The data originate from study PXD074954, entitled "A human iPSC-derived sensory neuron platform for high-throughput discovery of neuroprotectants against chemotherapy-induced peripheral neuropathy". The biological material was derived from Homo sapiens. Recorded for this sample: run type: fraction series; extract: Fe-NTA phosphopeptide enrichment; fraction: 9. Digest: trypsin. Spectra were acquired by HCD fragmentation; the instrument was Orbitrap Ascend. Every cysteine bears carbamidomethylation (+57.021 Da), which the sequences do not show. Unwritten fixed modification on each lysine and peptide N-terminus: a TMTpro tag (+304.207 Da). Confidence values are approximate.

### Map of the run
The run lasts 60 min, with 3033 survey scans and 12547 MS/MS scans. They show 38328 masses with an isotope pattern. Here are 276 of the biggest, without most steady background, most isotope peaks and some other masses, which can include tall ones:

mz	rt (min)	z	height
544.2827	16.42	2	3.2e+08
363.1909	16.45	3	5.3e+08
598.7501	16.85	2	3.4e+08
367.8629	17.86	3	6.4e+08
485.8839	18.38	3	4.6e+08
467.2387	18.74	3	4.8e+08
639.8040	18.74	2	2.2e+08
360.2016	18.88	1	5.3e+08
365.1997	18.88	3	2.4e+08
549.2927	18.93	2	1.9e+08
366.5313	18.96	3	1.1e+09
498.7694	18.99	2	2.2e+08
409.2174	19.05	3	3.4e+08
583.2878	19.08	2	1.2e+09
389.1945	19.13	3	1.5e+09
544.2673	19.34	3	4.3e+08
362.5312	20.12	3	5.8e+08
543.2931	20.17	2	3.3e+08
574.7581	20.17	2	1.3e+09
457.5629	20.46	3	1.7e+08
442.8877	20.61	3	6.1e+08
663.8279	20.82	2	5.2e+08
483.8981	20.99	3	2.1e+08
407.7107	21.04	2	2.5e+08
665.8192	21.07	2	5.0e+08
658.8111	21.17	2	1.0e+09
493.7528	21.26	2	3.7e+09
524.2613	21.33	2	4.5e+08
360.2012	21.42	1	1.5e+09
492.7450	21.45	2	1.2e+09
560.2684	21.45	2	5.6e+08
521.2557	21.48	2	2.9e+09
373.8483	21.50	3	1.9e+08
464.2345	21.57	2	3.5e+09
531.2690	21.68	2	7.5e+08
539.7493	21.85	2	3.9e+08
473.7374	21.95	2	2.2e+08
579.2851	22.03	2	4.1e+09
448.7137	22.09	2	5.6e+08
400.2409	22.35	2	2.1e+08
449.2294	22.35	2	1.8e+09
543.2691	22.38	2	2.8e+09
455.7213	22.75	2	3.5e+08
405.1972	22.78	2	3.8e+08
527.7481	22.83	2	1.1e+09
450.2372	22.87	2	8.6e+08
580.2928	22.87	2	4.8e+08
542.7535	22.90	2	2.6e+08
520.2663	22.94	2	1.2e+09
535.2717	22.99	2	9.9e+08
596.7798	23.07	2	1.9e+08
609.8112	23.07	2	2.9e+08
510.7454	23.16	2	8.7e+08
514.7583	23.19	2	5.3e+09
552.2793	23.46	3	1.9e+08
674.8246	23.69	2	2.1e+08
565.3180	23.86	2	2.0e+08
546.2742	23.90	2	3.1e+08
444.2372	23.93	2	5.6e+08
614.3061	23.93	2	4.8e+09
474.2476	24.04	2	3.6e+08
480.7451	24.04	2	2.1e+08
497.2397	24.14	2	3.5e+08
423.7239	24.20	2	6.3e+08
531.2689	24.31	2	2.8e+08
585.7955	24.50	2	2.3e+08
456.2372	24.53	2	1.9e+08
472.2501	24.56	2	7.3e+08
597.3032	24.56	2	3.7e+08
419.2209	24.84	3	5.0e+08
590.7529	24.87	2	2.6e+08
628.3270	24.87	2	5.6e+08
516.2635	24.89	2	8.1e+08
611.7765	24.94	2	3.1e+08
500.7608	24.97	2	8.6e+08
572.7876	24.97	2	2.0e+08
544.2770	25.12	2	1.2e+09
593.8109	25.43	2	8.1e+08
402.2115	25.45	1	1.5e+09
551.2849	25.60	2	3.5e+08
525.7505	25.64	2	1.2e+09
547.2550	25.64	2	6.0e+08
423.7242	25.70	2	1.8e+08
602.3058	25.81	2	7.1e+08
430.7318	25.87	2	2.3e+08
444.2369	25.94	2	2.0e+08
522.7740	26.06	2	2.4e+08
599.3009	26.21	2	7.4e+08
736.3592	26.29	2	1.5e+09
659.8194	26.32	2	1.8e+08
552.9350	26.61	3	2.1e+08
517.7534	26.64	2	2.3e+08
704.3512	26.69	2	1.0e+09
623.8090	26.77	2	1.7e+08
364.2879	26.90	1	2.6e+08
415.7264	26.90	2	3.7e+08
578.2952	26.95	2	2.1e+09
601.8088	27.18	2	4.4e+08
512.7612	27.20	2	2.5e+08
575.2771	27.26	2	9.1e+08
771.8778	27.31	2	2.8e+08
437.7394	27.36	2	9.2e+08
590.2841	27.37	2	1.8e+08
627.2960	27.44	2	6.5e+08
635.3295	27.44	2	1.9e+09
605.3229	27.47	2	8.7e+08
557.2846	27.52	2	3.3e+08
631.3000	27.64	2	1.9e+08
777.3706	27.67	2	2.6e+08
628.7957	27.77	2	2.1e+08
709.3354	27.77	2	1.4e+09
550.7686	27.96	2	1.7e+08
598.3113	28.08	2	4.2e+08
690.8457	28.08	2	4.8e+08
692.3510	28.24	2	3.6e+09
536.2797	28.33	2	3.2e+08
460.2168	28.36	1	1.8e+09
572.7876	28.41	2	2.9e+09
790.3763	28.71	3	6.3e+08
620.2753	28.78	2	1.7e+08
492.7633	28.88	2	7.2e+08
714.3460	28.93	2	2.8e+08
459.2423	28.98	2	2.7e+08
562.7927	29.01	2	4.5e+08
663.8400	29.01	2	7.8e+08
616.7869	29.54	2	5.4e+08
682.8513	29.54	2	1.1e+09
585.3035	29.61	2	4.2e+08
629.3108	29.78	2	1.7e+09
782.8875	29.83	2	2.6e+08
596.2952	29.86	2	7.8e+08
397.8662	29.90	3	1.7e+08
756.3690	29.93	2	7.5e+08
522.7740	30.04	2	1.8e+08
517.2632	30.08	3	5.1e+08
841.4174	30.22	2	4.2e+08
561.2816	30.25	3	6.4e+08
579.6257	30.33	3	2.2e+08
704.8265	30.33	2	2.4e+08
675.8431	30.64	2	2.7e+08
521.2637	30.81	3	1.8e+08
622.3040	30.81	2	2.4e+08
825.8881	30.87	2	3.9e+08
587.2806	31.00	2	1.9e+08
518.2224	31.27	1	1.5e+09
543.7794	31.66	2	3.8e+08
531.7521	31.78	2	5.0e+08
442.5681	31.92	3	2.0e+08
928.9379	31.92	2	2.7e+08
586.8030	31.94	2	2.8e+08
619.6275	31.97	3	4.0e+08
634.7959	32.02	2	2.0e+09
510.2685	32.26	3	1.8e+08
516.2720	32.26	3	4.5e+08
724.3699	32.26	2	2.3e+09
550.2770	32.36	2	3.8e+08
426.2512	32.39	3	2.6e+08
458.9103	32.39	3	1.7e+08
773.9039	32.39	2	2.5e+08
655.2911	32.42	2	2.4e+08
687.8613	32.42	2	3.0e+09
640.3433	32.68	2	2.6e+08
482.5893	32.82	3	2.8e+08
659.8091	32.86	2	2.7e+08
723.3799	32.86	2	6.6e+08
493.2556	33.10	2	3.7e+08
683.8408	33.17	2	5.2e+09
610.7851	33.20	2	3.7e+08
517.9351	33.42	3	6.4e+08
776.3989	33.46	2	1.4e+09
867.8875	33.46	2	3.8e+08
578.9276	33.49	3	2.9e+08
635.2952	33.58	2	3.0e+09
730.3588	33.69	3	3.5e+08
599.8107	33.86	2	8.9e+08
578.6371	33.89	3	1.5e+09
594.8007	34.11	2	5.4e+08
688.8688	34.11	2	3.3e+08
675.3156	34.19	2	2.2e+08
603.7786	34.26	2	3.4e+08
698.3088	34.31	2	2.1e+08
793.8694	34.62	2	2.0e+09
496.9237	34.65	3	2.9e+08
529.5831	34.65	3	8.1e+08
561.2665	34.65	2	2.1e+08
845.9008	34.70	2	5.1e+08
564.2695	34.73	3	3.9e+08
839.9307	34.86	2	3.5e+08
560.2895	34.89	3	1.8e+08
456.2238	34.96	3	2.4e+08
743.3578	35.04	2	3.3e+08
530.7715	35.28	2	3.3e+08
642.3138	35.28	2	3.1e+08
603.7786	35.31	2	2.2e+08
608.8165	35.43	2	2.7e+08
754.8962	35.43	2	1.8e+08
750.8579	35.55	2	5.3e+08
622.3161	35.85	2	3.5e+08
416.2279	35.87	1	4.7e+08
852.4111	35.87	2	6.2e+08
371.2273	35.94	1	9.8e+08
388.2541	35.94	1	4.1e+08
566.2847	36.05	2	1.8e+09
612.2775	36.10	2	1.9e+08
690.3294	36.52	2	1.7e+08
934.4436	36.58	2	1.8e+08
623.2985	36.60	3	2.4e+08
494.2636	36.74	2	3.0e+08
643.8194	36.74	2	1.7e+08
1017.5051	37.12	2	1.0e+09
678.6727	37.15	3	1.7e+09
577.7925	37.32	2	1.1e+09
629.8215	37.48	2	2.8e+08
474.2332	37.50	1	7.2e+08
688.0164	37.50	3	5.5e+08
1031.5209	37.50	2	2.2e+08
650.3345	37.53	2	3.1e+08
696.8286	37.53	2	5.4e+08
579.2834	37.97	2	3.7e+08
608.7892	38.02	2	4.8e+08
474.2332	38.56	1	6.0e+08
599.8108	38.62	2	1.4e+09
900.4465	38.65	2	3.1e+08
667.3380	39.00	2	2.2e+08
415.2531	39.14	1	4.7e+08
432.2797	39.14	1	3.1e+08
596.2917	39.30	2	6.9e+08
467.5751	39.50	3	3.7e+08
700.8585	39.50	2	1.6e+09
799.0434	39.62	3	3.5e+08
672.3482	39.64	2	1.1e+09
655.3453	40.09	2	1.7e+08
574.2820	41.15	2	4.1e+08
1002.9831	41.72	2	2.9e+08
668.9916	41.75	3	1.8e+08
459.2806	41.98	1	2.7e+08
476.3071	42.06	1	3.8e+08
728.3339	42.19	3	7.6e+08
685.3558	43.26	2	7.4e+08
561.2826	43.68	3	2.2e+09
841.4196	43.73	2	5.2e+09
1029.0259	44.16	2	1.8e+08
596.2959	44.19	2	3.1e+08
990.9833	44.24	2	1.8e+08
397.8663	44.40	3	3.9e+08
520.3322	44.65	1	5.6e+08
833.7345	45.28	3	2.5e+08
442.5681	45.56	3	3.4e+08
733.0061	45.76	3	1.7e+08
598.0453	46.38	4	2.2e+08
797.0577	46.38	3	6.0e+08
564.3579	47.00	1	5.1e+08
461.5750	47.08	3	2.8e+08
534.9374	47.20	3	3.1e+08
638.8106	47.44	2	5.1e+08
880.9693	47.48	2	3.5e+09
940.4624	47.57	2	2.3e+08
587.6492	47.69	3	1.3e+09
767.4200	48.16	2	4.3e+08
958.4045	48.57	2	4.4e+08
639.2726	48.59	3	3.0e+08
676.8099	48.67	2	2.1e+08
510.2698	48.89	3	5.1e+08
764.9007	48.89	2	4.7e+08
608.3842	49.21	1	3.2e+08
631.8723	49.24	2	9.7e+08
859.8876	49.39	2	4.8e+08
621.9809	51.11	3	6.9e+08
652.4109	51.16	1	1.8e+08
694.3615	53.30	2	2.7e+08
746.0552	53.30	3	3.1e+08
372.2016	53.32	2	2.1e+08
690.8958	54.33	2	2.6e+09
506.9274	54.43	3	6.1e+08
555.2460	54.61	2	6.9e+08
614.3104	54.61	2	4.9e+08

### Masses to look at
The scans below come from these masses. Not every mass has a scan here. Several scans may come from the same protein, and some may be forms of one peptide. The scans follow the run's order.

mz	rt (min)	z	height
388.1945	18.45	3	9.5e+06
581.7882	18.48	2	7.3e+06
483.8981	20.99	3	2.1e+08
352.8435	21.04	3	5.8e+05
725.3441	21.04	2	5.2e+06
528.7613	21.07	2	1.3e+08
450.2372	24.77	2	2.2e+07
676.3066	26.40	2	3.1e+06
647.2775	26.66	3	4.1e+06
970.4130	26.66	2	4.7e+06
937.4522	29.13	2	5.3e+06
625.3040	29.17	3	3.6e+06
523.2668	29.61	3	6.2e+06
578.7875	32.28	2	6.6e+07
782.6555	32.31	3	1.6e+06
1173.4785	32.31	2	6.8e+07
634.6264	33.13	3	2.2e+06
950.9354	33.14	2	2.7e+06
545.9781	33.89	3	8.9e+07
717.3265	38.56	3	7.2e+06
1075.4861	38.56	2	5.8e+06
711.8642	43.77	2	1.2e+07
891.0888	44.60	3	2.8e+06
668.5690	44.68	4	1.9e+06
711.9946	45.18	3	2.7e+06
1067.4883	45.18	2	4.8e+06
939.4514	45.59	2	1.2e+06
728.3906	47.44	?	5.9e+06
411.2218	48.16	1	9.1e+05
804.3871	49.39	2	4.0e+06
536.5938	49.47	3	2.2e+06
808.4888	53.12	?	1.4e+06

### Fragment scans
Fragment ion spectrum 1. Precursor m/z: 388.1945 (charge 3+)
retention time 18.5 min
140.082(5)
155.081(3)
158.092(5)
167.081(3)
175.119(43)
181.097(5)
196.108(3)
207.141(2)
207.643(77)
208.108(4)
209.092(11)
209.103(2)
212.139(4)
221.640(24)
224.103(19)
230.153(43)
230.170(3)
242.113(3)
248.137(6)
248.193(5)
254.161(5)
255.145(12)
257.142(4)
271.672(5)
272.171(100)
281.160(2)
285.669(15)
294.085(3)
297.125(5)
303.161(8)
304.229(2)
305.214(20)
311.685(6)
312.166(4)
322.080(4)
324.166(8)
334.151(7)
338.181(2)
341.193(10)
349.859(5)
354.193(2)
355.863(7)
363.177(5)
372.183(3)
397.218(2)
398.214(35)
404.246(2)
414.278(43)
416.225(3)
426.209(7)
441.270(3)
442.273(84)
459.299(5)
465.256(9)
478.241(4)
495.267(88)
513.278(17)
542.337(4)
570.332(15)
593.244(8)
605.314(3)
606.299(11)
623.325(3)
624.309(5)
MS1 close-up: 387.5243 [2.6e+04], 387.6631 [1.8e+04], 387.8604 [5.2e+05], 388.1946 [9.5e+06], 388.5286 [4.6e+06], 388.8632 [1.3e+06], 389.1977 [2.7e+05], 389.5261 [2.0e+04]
Peptide: HQPGS[+79.9663]PR - 99%
Protein: Protein YIPF1 (YIPF1, Q9Y548)
Interpreted peaks: internal PG 155.081; y1-NH3 158.092; y1 175.119; b1^2 221.640; y5-H3PO4^2 248.137; y2-H2O 254.161; y2-NH3 255.145; y2 272.171; b2^2 285.669; y5^2 297.125; intact tag 305.214; y6-H3PO4^2 312.166; internal PGS[+79.9663] 322.080; y3-H3PO4 341.193; b4-NH3^2 354.193; b5-H3PO4^2 397.218; y4-H3PO4 398.214; a1 414.278; b1 442.273; y5-H3PO4 495.267; a2 542.337; b2 570.332; y5 593.244; y6-H3PO4 623.325

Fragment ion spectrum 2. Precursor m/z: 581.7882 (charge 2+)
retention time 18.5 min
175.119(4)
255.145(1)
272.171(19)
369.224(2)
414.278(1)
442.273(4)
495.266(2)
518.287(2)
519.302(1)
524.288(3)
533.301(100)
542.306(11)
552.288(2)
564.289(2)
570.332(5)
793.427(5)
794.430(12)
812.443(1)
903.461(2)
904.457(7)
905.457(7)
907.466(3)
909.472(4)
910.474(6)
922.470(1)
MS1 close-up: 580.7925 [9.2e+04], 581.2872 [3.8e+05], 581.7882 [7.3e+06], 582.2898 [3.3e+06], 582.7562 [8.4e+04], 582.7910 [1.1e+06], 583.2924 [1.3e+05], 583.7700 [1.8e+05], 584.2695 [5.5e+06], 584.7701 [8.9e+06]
Same neutral mass as scan 1, at another charge and at about the same time. Shared peaks include that scan's b1, b2, y1 and y2.
Peptide: HQPGS[+79.9663]PR - 98%
Protein: Protein YIPF1 (YIPF1, Q9Y548)
Interpreted peaks: y1 175.119; y2-NH3 255.145; y2 272.171; a1 414.278; b1 442.273; y5-H3PO4 495.266; b2 570.332; b5-H3PO4 793.427

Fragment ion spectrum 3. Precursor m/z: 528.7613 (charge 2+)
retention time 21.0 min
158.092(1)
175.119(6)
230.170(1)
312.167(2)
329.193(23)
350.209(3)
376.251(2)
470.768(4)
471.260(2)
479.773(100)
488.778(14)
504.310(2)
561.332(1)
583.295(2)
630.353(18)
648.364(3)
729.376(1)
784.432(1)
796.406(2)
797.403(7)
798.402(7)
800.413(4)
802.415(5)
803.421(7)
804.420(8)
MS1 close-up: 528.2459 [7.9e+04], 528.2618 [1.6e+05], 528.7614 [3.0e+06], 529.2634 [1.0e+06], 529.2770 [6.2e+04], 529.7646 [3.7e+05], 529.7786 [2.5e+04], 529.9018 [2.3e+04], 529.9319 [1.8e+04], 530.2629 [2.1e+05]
Peptide: AGS[+79.9663]QGPR - 90%
Protein: RPA-related protein RADX (RADX, Q6NSI4)
Interpreted peaks: y1-NH3 158.092; y1 175.119; y3-NH3 312.167; y3 329.193; b1 376.251; precursor-H3PO4^2 479.773; y6-H3PO4 583.295; b4-H3PO4 630.353; b6-H3PO4 784.432

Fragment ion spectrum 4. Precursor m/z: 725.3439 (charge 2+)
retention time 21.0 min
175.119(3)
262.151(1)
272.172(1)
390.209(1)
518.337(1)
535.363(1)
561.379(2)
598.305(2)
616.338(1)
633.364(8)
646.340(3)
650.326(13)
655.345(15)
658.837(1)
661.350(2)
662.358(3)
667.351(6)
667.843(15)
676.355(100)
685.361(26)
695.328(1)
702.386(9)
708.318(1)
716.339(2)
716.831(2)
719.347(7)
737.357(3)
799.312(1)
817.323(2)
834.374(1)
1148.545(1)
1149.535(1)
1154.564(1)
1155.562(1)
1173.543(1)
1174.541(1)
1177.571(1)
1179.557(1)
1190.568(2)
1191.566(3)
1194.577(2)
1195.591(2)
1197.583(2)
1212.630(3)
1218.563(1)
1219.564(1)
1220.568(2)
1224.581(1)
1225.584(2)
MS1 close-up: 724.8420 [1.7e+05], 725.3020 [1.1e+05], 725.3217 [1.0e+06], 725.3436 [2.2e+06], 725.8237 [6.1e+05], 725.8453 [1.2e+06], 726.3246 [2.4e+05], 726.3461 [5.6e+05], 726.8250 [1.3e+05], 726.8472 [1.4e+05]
Peptide: GRDS[+79.9663]PYQSR - 99%
Protein: Serine/arginine-rich splicing factor 9 (SRSF9, Q13242)
Interpreted peaks: y1 175.119; y2 262.151; y3 390.209; b2 518.337; b3-NH3 616.338; b3 633.364; y5 650.326; precursor-H3PO4^2 676.355; b4-H3PO4 702.386; precursor-H2O^2 716.339; precursor-NH3^2 716.831; y6-H3PO4 719.347; y6-H2O 799.312; y6 817.323; y7-H3PO4 834.374

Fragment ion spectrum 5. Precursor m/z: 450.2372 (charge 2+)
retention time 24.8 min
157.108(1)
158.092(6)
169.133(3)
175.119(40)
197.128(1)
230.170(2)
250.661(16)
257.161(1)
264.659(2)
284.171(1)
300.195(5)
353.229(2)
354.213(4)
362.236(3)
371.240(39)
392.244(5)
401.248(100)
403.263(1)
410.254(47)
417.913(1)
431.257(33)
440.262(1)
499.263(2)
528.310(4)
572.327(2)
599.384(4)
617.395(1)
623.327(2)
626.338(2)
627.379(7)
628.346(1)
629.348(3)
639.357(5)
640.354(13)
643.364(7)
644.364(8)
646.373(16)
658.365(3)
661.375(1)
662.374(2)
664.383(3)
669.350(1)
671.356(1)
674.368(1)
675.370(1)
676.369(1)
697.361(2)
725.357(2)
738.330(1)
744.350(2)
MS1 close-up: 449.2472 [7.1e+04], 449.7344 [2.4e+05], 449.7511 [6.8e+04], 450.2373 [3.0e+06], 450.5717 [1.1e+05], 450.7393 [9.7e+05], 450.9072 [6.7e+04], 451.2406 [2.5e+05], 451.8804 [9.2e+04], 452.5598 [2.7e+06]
Peptide: unknown

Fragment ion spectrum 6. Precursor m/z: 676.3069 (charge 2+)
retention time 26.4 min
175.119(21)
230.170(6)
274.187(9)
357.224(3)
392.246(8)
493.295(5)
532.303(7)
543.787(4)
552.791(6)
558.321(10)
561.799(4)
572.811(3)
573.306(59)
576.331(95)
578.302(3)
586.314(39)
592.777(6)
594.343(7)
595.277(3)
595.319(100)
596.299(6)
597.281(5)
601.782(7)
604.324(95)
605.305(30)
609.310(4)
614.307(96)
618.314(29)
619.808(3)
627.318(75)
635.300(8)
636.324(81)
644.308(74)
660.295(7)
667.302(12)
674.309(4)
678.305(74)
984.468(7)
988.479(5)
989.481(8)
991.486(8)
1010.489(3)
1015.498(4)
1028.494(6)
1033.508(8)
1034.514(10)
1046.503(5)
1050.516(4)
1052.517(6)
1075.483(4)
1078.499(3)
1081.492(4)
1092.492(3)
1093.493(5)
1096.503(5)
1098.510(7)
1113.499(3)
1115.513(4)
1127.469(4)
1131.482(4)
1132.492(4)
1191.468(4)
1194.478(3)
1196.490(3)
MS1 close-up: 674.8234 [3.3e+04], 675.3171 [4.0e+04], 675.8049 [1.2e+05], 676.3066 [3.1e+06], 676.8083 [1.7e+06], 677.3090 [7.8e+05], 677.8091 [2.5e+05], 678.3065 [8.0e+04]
Peptide: STT[+79.9663]PCM[+15.9949]VR - 98%
Protein: Zinc fingers and homeoboxes protein 2 (ZHX2, Q9Y6X8)
Interpreted peaks: y1 175.119; y2 274.187; y3-CH4SO 357.224; b1 392.246; b2 493.295; b3-H3PO4 576.331; y5-CH4SO 614.307; precursor-H3PO4^2 627.318; precursor-CH4SO^2 644.308; precursor-H2O^2 667.302; b3 674.309; y5 678.305; b7-CH4SO 1113.499

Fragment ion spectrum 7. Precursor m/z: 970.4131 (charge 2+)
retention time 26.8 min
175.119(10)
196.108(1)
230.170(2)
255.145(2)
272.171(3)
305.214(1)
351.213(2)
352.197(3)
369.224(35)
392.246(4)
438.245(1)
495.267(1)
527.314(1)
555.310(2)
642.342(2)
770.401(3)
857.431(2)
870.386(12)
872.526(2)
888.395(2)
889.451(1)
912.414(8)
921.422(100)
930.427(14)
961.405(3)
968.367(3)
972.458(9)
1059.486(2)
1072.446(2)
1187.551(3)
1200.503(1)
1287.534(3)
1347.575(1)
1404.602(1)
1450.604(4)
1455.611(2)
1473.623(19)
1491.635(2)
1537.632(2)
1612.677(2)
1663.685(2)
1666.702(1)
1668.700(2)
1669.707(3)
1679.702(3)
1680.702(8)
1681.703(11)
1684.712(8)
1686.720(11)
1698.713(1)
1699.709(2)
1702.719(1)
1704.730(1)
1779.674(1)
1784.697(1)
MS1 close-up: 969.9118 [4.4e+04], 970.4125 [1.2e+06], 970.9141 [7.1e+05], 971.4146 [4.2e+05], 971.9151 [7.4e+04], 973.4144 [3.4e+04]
Peptide: SYSQSDSQCGS[+79.9663]PPR - 99%
Protein: Rho GTPase-activating protein 12 (ARHGAP12, Q8IWW6)
Interpreted peaks: y1 175.119; y2-NH3 255.145; y2 272.171; intact tag 305.214; y3-H2O 351.213; y3-NH3 352.197; y3 369.224; b1 392.246; y4-H3PO4 438.245; y5-H3PO4 495.267; a2 527.314; b2 555.310; b3 642.342; b4 770.401; b5 857.431; y8-H3PO4 870.386; precursor-H3PO4^2 921.422; precursor-H2O^2 961.405; y8 968.367; b6 972.458; b7 1059.486; y10-H3PO4 1072.446; b8 1187.551; y11-H3PO4 1200.503; y12-H3PO4 1287.534; b9 1347.575; b10 1404.602; y13-H3PO4 1450.604; b11-H3PO4 1473.623

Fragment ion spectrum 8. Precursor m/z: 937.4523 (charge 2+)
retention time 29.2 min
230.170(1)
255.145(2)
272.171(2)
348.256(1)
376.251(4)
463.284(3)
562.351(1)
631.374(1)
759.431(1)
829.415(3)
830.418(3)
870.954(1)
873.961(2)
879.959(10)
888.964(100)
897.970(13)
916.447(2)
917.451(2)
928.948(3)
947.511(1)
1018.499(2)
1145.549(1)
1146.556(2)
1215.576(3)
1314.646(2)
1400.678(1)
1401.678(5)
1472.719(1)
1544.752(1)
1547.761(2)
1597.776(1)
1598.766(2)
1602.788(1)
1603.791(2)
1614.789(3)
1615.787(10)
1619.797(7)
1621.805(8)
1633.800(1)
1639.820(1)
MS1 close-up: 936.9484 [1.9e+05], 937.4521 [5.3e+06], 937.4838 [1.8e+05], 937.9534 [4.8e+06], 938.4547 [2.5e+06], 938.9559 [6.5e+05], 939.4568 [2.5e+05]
Peptide: ASVS[+79.9663]QTSPQSASSPR - 90%
Protein: RB1-inducible coiled-coil protein 1 (RB1CC1, Q8TDY2)
Interpreted peaks: y2-NH3 255.145; y2 272.171; a1 348.256; b1 376.251; b2 463.284; b3 562.351; b4-H3PO4 631.374; b5-H3PO4 759.431; y8 829.415; y9 916.447; y9 13C 917.451; b7-H3PO4 947.511; y11 1145.549; y14-H3PO4 1400.678

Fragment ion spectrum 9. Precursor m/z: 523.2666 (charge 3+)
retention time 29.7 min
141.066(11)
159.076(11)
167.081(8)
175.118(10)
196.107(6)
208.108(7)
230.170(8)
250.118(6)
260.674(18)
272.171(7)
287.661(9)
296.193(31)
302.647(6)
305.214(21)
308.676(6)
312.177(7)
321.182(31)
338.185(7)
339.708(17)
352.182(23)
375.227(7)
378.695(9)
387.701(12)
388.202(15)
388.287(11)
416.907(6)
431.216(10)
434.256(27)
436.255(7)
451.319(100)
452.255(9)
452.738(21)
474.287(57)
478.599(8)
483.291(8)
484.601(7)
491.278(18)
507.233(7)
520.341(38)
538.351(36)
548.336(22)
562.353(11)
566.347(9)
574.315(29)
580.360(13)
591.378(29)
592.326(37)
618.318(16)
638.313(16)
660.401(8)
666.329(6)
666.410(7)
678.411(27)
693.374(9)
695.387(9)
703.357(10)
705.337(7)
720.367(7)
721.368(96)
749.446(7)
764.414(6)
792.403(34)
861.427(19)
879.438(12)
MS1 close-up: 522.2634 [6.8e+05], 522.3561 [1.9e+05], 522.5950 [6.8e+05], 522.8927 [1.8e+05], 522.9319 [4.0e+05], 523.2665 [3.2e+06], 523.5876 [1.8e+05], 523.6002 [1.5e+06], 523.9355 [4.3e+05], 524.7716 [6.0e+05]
Peptide: EGTEASAS[+79.9663]K - 99%
Protein: Signal peptide peptidase (HM13, Q8TCT9)
Interpreted peaks: internal GT-H2O 141.066; internal GT 159.076; y2-H3PO4^2 260.674; y3-H3PO4^2 296.193; intact tag 305.214; y4-H3PO4^2 339.708; y5-H3PO4^2 375.227; b1 434.256; y1 451.319; b2 491.278; y2-H3PO4 520.341; b3-H2O 574.315; y3-H3PO4 591.378; b3 592.326; y2 618.318; y4-H3PO4 678.411; a4 693.374; b4-H2O 703.357; b4 721.368; y5-H3PO4 749.446; a5 764.414; b5 792.403; b6-H2O 861.427; b6 879.438

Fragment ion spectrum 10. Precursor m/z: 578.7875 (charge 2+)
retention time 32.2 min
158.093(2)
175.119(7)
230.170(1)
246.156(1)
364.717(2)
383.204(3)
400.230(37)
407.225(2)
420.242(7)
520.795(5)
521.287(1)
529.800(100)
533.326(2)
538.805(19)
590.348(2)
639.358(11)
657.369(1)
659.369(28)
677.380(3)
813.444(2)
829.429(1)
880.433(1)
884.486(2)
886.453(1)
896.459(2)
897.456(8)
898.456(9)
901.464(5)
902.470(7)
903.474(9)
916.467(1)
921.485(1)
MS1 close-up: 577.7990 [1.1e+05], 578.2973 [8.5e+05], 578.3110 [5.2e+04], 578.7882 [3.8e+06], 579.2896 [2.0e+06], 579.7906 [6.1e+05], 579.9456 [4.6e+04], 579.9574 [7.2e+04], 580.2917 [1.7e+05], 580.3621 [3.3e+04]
Peptide: DLGS[+79.9663]PGAR - 99%
Protein: Ski oncogene (SKI, P12755)
Interpreted peaks: y1-NH3 158.093; y1 175.119; y2 246.156; y4-NH3 383.204; y4 400.230; b1 420.242; precursor-H3PO4^2 529.800; b2 533.326; b3 590.348; y7-H3PO4 639.358; b4-H3PO4 659.369; b6-H3PO4 813.444; b7-H3PO4 884.486

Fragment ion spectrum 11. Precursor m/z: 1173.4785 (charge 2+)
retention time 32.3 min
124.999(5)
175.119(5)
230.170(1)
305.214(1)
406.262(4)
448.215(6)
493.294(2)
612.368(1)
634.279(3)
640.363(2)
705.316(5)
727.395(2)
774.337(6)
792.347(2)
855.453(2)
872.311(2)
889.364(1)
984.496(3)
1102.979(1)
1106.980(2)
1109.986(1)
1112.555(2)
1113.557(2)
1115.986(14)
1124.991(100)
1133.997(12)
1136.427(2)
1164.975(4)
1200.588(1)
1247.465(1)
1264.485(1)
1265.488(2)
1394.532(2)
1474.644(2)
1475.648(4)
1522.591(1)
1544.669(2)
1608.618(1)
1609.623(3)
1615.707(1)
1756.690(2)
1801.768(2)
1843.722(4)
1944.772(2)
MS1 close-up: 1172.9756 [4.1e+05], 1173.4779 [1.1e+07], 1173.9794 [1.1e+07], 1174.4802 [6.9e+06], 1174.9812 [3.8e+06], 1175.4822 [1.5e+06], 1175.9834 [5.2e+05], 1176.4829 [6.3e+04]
Peptide: TSFSQEQSCDS[+79.9663]AGEGSER - 99%
Protein: Rho GTPase-activating protein 12 (ARHGAP12, Q8IWW6)
Interpreted peaks: y1 175.119; intact tag 305.214; b1 406.262; y4 448.215; b2 493.294; a3 612.368; y6 634.279; b3 640.363; y7 705.316; b4 727.395; y8-H3PO4 774.337; b5 855.453; y8 872.311; y9-H3PO4 889.364; b6 984.496; b7 1112.555; b7 13C 1113.557; y11-H3PO4 1136.427; precursor-NH3^2 1164.975; y12-H3PO4 1264.485; y12-H3PO4 13C 1265.488; b10 1474.644; b10 13C 1475.648; y15-H3PO4 1608.618

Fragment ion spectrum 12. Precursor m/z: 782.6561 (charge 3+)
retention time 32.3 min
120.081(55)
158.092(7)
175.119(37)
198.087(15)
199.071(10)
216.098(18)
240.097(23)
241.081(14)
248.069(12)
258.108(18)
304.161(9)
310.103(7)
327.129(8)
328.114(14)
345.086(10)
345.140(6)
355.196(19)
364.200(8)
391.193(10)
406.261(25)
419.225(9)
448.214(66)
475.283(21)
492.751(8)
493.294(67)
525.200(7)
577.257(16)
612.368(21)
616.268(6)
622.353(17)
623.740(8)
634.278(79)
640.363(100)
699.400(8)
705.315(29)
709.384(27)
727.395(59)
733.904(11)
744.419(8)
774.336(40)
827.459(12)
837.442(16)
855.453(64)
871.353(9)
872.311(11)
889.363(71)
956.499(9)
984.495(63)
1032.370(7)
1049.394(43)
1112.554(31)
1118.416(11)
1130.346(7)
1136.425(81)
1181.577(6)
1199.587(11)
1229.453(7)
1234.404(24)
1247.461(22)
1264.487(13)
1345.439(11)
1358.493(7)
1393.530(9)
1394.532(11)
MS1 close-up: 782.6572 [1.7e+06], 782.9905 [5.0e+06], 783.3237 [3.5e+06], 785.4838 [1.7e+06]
The same neutral mass as scan 11, in a different charge state and at about the same time. The peaks in common include scan 11's b5, b6, b7, y1, y4, y6, y7 and y8.
Peptide: TSFSQEQSCDS[+79.9663]AGEGSER - 99%
Protein: Rho GTPase-activating protein 12 (ARHGAP12, Q8IWW6)
Interpreted peaks: imm F 120.081; y1-NH3 158.092; y1 175.119; y4-NH3^2 216.098; internal QE-H2O 240.097; internal SC 248.069; internal QE 258.108; y2 304.161; internal SQE-H2O 327.129; internal SQE 345.140; y3 391.193; b1 406.261; y4 448.214; b2-H2O 475.283; b2 493.294; y10-H3PO4^2 525.200; y5 577.257; a3 612.368; y6-H2O 616.268; b3-H2O 622.353; y6 634.278; b3 640.363; a4 699.400; y7 705.315; b4-H2O 709.384; b4 727.395; y8-H3PO4 774.336; a5 827.459; b5-H2O 837.442; b5 855.453; y8 872.311; y9-H3PO4 889.363; a6 956.499; b6 984.495; y10-H3PO4 1049.394; b7 1112.554; y10-NH3 1130.346; y11-H3PO4 1136.425; b8-H2O 1181.577; b8 1199.587; y11 1234.404; y12-H3PO4 1264.487; y12-NH3 1345.439; y13-H3PO4 1393.530; y13-H3PO4 13C 1394.532

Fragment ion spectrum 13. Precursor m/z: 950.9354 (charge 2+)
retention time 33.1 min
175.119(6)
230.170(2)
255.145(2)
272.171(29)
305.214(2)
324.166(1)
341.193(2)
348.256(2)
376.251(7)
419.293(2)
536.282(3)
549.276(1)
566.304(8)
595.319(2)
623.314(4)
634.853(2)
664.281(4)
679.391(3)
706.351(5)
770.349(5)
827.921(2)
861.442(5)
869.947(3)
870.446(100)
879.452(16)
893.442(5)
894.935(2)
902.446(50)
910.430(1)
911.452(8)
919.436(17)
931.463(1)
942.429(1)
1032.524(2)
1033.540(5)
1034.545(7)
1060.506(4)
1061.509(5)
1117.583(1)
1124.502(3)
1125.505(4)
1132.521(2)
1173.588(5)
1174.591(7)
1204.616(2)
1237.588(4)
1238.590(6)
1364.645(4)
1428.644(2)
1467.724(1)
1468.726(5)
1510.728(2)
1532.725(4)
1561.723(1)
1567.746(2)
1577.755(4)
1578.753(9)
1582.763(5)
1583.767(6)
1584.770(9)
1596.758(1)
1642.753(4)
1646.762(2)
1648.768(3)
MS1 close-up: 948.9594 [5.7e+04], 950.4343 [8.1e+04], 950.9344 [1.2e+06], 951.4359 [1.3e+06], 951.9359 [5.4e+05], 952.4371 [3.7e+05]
Peptide: ACSM[+15.9949]PQELPQS[+79.9663]PR - 99%
Protein: Ubiquitin carboxyl-terminal hydrolase MINDY-1 (MINDY1, Q8N5J2)
Interpreted peaks: y1 175.119; y2-NH3 255.145; y2 272.171; intact tag 305.214; y3-H3PO4 341.193; a1 348.256; b1 376.251; b2 536.282; y5-H3PO4 566.304; a3 595.319; b3 623.314; y5 664.281; y6-H3PO4 679.391; b4-CH4SO 706.351; b4 770.349; b6-CH4SO 931.463; precursor-NH3^2 942.429; y9-H3PO4 1033.540; b7-CH4SO 1060.506; b7-CH4SO 13C 1061.509; b7 1124.502; b7 13C 1125.505; b8-CH4SO 1173.588; b8 1237.588

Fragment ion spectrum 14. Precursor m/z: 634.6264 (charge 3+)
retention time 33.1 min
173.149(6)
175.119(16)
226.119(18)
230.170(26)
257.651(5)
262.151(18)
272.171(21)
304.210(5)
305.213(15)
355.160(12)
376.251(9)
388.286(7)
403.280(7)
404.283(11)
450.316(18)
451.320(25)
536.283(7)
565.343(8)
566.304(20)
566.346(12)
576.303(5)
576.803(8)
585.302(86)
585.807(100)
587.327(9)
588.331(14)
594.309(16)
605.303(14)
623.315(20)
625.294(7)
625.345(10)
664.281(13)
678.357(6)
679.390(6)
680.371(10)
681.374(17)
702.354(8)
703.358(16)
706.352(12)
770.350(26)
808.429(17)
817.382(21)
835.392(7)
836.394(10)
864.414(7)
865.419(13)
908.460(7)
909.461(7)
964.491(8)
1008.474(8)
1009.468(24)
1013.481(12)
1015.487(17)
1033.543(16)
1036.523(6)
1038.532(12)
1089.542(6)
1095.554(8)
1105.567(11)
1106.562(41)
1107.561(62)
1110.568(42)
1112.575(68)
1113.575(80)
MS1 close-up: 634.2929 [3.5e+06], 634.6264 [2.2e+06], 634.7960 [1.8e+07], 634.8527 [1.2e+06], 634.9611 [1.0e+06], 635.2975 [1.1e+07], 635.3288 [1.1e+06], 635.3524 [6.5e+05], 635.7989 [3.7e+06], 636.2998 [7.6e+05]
Peptide: ACSM[+15.9949]PQELPQS[+79.9663]PR via the M+1 peak - 99%
Protein: Ubiquitin carboxyl-terminal hydrolase MINDY-1 (MINDY1, Q8N5J2)
Interpreted peaks: y1 175.119; y2 272.171; intact tag 305.213; b1 376.251; b2 536.283; y5-H3PO4 566.304; b3-H2O 605.303; b3 623.315; y5 664.281; y6-H3PO4 679.390; b4-CH4SO 706.352; b4 770.350; y7-H3PO4 808.429; y9-H3PO4 1033.543

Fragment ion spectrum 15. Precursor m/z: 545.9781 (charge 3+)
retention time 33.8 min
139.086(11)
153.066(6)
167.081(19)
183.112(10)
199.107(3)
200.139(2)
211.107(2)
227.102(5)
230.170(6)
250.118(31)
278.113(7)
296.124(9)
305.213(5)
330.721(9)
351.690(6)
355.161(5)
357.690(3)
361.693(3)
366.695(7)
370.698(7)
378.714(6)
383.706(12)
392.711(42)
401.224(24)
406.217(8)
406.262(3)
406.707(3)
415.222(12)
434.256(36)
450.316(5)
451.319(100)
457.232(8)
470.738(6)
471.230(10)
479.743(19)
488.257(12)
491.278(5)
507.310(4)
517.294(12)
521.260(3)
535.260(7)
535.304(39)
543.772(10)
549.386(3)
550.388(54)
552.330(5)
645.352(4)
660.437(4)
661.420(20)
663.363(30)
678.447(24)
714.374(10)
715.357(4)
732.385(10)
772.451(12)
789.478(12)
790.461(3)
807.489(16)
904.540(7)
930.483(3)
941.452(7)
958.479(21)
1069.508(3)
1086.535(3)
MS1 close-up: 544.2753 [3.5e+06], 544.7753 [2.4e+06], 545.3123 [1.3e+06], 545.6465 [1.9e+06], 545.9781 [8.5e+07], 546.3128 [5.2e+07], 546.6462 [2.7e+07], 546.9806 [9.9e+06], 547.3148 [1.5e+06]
Peptide: ETAHDLDVK - 40%
Protein: Receptor-interacting serine/threonine-protein kinase 4 (RIPK4, P57078), if the peptide is right
Interpreted peaks: intact tag 305.213; a1 406.262; b1 434.256; y1 451.319; a2 507.310; b2-H2O 517.294; b2 535.304; b7^2 543.772; y2 550.388; b7 1086.535

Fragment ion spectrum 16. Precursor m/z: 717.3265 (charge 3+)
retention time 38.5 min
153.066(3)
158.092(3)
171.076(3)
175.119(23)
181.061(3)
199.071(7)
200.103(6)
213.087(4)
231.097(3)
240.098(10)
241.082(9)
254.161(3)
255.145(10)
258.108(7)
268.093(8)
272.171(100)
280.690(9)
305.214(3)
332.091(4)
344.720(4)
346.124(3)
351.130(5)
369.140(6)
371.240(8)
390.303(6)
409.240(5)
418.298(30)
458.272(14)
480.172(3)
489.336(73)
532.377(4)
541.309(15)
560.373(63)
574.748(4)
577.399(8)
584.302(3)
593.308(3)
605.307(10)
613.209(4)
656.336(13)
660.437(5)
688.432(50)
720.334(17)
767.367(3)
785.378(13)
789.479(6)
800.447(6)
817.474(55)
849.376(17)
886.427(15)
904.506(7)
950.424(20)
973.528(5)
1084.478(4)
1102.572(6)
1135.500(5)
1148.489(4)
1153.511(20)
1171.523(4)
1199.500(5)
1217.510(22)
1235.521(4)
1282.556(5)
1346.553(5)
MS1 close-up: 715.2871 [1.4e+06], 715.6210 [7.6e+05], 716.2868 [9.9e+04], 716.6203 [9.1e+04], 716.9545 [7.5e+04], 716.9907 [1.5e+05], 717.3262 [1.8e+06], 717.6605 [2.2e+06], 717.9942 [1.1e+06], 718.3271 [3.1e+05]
Peptide: LAAQESS[+79.9663]ETEDM[+15.9949]SVPR - 98%
Protein: WASH complex subunit 2A (WASHC2A, Q641Q2)
Interpreted peaks: y1-NH3 158.092; y1 175.119; internal AQ 200.103; internal ET-H2O 213.087; internal ET 231.097; internal QE-H2O 240.098; y2-H2O 254.161; y2-NH3 255.145; internal QE 258.108; y2 272.171; intact tag 305.214; internal TED 346.124; y3 371.240; a1 390.303; b1 418.298; y4 458.272; b2 489.336; a3 532.377; y5-CH4SO 541.309; b3 560.373; y10-H3PO4^2 574.748; y5 605.307; y6-CH4SO 656.336; a4 660.437; b4 688.432; y6 720.334; y7-CH4SO 785.378; a5 789.479; b5-NH3 800.447; b5 817.474; y7 849.376; y8-CH4SO 886.427; b6 904.506; y8 950.424; b7-H3PO4 973.528; b8-H3PO4 1102.572; y10-H3PO4 1148.489; y11-H3PO4 1235.521

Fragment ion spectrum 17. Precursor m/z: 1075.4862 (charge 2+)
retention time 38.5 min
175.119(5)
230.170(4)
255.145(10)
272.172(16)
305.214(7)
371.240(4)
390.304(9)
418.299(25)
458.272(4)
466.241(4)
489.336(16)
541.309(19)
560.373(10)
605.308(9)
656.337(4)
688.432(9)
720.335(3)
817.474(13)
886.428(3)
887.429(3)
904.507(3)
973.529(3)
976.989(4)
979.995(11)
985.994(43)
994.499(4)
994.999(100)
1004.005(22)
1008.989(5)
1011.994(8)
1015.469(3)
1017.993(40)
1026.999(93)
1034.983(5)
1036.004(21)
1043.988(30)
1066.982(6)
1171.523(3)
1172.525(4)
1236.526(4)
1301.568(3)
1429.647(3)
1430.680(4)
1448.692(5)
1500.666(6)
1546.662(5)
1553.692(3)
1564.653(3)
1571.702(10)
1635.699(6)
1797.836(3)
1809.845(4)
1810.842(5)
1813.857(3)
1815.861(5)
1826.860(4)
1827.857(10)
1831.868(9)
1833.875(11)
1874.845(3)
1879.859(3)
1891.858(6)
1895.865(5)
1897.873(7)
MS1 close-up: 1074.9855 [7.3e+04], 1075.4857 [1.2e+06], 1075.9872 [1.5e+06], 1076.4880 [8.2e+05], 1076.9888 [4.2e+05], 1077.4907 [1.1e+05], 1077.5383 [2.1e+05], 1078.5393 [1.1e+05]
Same neutral mass as scan 16, in a different charge state and at about the same time. Recurring here: that scan's b5, b6, y1, y2, y3, y4, y5 and y6.
Peptide: LAAQESS[+79.9663]ETEDM[+15.9949]SVPR - 75%; else LAAQESSET[+79.9663]EDM[+15.9949]SVPR - 20%
Protein: WASH complex subunit 2A (WASHC2A, Q641Q2)
Interpreted peaks for the leading candidate: y1 175.119; y2-NH3 255.145; y2 272.172; intact tag 305.214; y3 371.240; a1 390.304; b1 418.299; y4 458.272; b2 489.336; y5-CH4SO 541.309; b3 560.373; y5 605.308; y6-CH4SO 656.337; b4 688.432; y6 720.335; b5 817.474; y8-CH4SO 886.428; y8-CH4SO 13C 887.429; b6 904.507; b7-H3PO4 973.529; y9-CH4SO 1015.469; precursor-NH3^2 1066.982

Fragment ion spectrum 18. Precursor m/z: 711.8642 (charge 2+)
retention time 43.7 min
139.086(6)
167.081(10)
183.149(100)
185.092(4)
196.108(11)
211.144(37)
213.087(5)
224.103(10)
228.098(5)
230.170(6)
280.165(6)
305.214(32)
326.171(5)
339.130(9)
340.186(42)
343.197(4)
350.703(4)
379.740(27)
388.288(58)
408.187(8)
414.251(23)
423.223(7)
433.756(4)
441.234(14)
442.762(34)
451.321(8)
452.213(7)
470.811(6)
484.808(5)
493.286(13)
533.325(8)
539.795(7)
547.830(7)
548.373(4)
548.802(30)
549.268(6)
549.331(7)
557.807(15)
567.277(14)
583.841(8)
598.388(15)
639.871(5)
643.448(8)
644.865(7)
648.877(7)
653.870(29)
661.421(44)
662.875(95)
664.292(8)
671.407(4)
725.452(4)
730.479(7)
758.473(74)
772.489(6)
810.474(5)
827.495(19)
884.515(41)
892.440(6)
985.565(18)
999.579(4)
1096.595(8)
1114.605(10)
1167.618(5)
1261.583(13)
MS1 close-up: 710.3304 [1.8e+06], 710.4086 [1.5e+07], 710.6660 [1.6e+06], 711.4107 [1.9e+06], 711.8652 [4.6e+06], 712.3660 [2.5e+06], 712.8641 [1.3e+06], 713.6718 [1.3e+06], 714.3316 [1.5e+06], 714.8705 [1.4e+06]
Peptide: no confident match

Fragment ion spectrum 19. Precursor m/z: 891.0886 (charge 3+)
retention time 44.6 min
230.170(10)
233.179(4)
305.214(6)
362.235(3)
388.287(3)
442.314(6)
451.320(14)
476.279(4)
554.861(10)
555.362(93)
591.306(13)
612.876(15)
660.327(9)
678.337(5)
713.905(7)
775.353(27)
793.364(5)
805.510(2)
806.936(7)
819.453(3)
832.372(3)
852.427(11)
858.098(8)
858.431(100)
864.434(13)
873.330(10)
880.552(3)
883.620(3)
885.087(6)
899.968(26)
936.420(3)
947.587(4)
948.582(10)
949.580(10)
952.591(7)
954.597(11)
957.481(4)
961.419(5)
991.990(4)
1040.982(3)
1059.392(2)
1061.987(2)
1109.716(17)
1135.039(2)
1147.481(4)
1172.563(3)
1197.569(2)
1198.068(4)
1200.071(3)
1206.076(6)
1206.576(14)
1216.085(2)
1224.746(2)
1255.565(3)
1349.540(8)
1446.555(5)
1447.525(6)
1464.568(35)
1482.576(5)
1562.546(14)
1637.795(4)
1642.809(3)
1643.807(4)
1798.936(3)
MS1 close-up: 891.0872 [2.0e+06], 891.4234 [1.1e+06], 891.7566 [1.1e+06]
Peptide: GNDS[+79.9663]DGEGESDDPEKK - 99%
Protein: Vacuolar protein sorting-associated protein 4B (VPS4B, O75351)
Interpreted peaks: intact tag 305.214; b1 362.235; y2^2 442.314; y1 451.320; b2 476.279; y4^2 555.362; b3 591.306; y5^2 612.876; b4-H3PO4 660.327; y7^2 713.905; b5-H3PO4 775.353; y9^2 806.936; b6-H3PO4 832.372; precursor-H3PO4^3 858.431; b5 873.330; y2 883.620; precursor-H2O^3 885.087; y11^2 899.968; y12^2 957.481; b7-H3PO4 961.419; y13-H3PO4^2 991.990; y13^2 1040.982; b7 1059.392; b15-H3PO4^2 1061.987; y4 1109.716; b9-H3PO4 1147.481; y5 1224.746; b11-H3PO4 1349.540; b11 1447.525; b12-H3PO4 1464.568; b12 1562.546; y11 1798.936

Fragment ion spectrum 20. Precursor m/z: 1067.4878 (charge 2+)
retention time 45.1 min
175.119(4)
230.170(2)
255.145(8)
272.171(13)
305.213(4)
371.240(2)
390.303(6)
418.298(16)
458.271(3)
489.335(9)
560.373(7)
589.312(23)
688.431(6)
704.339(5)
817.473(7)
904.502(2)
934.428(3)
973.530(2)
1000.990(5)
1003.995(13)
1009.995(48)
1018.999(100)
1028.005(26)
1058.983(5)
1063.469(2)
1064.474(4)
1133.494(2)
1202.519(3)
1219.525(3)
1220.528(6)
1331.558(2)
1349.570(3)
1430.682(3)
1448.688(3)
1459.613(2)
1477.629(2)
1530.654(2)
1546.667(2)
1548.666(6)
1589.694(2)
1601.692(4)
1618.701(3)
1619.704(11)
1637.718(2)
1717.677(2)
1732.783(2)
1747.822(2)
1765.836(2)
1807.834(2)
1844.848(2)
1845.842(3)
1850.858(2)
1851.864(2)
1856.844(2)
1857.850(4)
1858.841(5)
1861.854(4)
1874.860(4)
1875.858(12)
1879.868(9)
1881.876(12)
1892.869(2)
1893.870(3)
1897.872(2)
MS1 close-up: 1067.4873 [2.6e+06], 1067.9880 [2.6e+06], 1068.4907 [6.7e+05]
Against scan 16, the neutral mass is about 16.00 Da lighter. Recurring here: scan 16's b3, b4, b5, b6, y1, y2, y3 and y4. Moved by the same mass: scan 16's y5 to 589.312, y6 to 704.339, y8 to 934.428.
Peptide: LAAQESS[+79.9663]ETEDMSVPR - 90%; else LAAQES[+79.9663]SETEDMSVPR - 10%
Protein: WASH complex subunit 2A (WASHC2A, Q641Q2)
Interpreted peaks for the leading candidate: y1 175.119; y2-NH3 255.145; y2 272.171; intact tag 305.213; y3 371.240; a1 390.303; b1 418.298; y4 458.271; b2 489.335; b3 560.373; y5 589.312; b4 688.431; y6 704.339; b5 817.473; b6 904.502; y8 934.428; b7-H3PO4 973.530; precursor-NH3^2 1058.983; y9 1063.469; y11-H3PO4 1219.525; y15-H3PO4 1618.701

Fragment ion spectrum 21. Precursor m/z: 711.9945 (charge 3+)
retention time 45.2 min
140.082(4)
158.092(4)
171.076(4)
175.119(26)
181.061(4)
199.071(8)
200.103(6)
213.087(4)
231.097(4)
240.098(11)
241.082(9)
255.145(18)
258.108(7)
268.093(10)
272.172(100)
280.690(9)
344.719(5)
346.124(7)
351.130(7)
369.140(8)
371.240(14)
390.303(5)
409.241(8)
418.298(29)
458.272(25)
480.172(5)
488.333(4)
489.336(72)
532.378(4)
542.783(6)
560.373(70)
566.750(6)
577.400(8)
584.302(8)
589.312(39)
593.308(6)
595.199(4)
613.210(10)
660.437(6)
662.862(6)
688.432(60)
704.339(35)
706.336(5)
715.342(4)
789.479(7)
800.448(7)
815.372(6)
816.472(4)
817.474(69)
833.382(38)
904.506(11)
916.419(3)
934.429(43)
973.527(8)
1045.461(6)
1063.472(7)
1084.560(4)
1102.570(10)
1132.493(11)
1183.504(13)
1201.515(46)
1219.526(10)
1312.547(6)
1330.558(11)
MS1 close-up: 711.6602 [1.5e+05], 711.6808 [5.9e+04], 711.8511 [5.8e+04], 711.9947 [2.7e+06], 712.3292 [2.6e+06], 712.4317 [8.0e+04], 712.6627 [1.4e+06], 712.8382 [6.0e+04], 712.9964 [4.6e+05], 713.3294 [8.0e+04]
Same neutral mass as scan 20, at another charge and at about the same time. The peaks in common include scan 20's y1, y2, y3, y4, y5, y6, y8 and y9.
Peptide: LAAQESS[+79.9663]ETEDMSVPR - 99%
Protein: WASH complex subunit 2A (WASHC2A, Q641Q2)
Interpreted peaks: y1-NH3 158.092; y1 175.119; internal AQ 200.103; internal ET-H2O 213.087; internal ET 231.097; internal QE-H2O 240.098; y2-NH3 255.145; internal QE 258.108; y2 272.172; internal TED 346.124; y3 371.240; a1 390.303; b1 418.298; y4 458.272; b2 489.336; a3 532.378; b3 560.373; y10-H3PO4^2 566.750; y5 589.312; a4 660.437; b4 688.432; y6 704.339; a5 789.479; b5-NH3 800.448; y7-H2O 815.372; b5 817.474; y7 833.382; b6 904.506; y8-H2O 916.419; y8 934.429; b7-H3PO4 973.527; y9-H2O 1045.461; y9 1063.472; b8-H3PO4 1102.570; y10-H3PO4 1132.493; y11-H3PO4 1219.526

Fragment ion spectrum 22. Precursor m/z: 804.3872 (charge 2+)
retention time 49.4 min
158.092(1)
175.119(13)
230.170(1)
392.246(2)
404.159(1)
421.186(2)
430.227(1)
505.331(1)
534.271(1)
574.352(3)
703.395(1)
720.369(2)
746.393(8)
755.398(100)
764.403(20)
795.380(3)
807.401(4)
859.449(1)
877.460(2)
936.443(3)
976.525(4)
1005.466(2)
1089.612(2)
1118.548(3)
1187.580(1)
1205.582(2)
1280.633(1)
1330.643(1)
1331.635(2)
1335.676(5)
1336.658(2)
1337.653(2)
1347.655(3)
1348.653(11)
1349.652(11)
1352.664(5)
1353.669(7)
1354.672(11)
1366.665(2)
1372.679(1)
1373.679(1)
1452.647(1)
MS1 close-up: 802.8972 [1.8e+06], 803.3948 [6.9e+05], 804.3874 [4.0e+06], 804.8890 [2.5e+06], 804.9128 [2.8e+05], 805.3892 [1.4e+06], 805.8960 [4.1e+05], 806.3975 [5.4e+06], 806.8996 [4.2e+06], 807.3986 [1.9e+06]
Peptide: SLS[+79.9663]ESSVIMDR - 99%
Protein: Zinc finger protein 106 (ZNF106, Q9H2Y7)
Interpreted peaks: y1-NH3 158.092; y1 175.119; b1 392.246; y3-NH3 404.159; y3 421.186; b2 505.331; y4 534.271; b3-H3PO4 574.352; b4-H3PO4 703.395; y6 720.369; precursor-H3PO4^2 755.398; precursor-H2O^2 795.380; y7 807.401; b6-H3PO4 877.460; y8 936.443; b7-H3PO4 976.525; y9-H3PO4 1005.466; b8-H3PO4 1089.612; y10-H3PO4 1118.548; b8 1187.580; b10-H3PO4 1335.676

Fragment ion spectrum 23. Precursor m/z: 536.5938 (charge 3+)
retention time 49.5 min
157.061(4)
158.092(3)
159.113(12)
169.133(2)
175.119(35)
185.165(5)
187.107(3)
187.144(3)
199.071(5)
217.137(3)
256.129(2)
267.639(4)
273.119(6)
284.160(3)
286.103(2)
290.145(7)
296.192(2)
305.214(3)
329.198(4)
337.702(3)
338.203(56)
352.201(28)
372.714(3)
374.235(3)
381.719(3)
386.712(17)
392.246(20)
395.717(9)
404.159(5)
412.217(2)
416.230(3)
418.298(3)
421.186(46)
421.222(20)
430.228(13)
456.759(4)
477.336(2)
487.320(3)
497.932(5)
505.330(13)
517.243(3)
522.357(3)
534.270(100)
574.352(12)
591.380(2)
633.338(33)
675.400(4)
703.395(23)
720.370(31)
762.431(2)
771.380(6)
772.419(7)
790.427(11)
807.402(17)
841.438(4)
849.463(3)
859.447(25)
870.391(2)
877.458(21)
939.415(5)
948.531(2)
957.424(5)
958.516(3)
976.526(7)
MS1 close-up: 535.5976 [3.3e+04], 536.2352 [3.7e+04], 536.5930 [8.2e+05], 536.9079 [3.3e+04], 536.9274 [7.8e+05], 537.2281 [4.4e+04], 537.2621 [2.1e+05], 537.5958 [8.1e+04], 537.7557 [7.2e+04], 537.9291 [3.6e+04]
The same neutral mass as scan 22, in a different charge state and at about the same time. Recurring here: that scan's b1, b2, y1, y3, y4, y6 and y7.
Peptide: SLS[+79.9663]ESSVIMDR - 99%
Protein: Zinc finger protein 106 (ZNF106, Q9H2Y7)
Interpreted peaks: y1-NH3 158.092; internal SV-CO 159.113; y1 175.119; internal SV 187.107; y4^2 267.639; y2-NH3 273.119; y2 290.145; intact tag 305.214; b1 392.246; y3-NH3 404.159; y3 421.186; a2 477.336; b2-H2O 487.320; b2 505.330; y4-NH3 517.243; y4 534.270; b3-H3PO4 574.352; y5 633.338; b4-H3PO4 703.395; y6 720.370; b5-H3PO4 790.427; y7 807.402; b5-H2O 870.391; b6-H3PO4 877.458; b6-H2O 957.424; b7-H3PO4 976.526

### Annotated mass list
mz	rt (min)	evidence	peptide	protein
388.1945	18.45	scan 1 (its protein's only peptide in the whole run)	HQPGS[+79.9663]PR	YIPF1 (rests on one peptide)
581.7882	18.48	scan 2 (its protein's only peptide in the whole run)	HQPGS[+79.9663]PR	YIPF1 (rests on one peptide)
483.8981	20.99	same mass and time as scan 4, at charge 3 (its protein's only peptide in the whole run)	GRDS[+79.9663]PYQSR	SRSF9 (rests on one peptide)
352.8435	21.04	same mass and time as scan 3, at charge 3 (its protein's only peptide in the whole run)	AGS[+79.9663]QGPR	RADX (rests on one peptide)
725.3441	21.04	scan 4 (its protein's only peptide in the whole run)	GRDS[+79.9663]PYQSR	SRSF9 (rests on one peptide)
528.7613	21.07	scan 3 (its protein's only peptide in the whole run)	AGS[+79.9663]QGPR	RADX (rests on one peptide)
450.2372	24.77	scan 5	unlabelled	-
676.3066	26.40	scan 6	STT[+79.9663]PCM[+15.9949]VR	ZHX2
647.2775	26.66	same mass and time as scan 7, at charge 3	SYSQSDSQCGS[+79.9663]PPR	ARHGAP12
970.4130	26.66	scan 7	SYSQSDSQCGS[+79.9663]PPR	ARHGAP12
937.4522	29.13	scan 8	ASVS[+79.9663]QTSPQSASSPR	RB1CC1
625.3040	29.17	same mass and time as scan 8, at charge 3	ASVS[+79.9663]QTSPQSASSPR	RB1CC1
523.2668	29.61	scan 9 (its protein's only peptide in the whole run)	EGTEASAS[+79.9663]K	HM13 (rests on one peptide)
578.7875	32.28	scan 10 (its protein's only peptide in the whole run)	DLGS[+79.9663]PGAR	SKI (rests on one peptide)
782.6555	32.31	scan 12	TSFSQEQSCDS[+79.9663]AGEGSER	ARHGAP12
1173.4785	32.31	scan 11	TSFSQEQSCDS[+79.9663]AGEGSER	ARHGAP12
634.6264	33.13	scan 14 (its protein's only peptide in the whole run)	ACSM[+15.9949]PQELPQS[+79.9663]PR via the M+1 peak	MINDY1 (rests on one peptide)
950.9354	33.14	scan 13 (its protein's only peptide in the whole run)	ACSM[+15.9949]PQELPQS[+79.9663]PR	MINDY1 (rests on one peptide)
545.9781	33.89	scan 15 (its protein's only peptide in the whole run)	ETAHDLDVK (only a guess)	RIPK4, if the peptide is right (rests on one peptide)
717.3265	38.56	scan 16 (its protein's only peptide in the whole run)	LAAQESS[+79.9663]ETEDM[+15.9949]SVPR	WASHC2A (rests on one peptide)
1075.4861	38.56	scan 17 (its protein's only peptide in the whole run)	LAAQESS[+79.9663]ETEDM[+15.9949]SVPR (site uncertain)	WASHC2A (rests on one peptide)
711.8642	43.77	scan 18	unlabelled	-
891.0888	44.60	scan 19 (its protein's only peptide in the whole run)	GNDS[+79.9663]DGEGESDDPEKK	VPS4B (rests on one peptide)
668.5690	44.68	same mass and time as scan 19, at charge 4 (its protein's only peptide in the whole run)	GNDS[+79.9663]DGEGESDDPEKK	VPS4B (rests on one peptide)
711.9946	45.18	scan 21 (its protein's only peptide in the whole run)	LAAQESS[+79.9663]ETEDMSVPR	WASHC2A (rests on one peptide)
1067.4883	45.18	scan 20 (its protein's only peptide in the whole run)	LAAQESS[+79.9663]ETEDMSVPR (site uncertain)	WASHC2A (rests on one peptide)
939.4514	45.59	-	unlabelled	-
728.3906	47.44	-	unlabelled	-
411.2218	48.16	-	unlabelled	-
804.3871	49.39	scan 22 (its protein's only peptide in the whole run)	SLS[+79.9663]ESSVIMDR	ZNF106 (rests on one peptide)
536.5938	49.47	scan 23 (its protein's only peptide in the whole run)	SLS[+79.9663]ESSVIMDR	ZNF106 (rests on one peptide)
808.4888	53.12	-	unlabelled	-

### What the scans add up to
- Scans 7, 11 and 12: 2 peptides of Rho GTPase-activating protein 12 (ARHGAP12, Q8IWW6). These scans cover residues 191-208 and 328-341 of its 846 residues.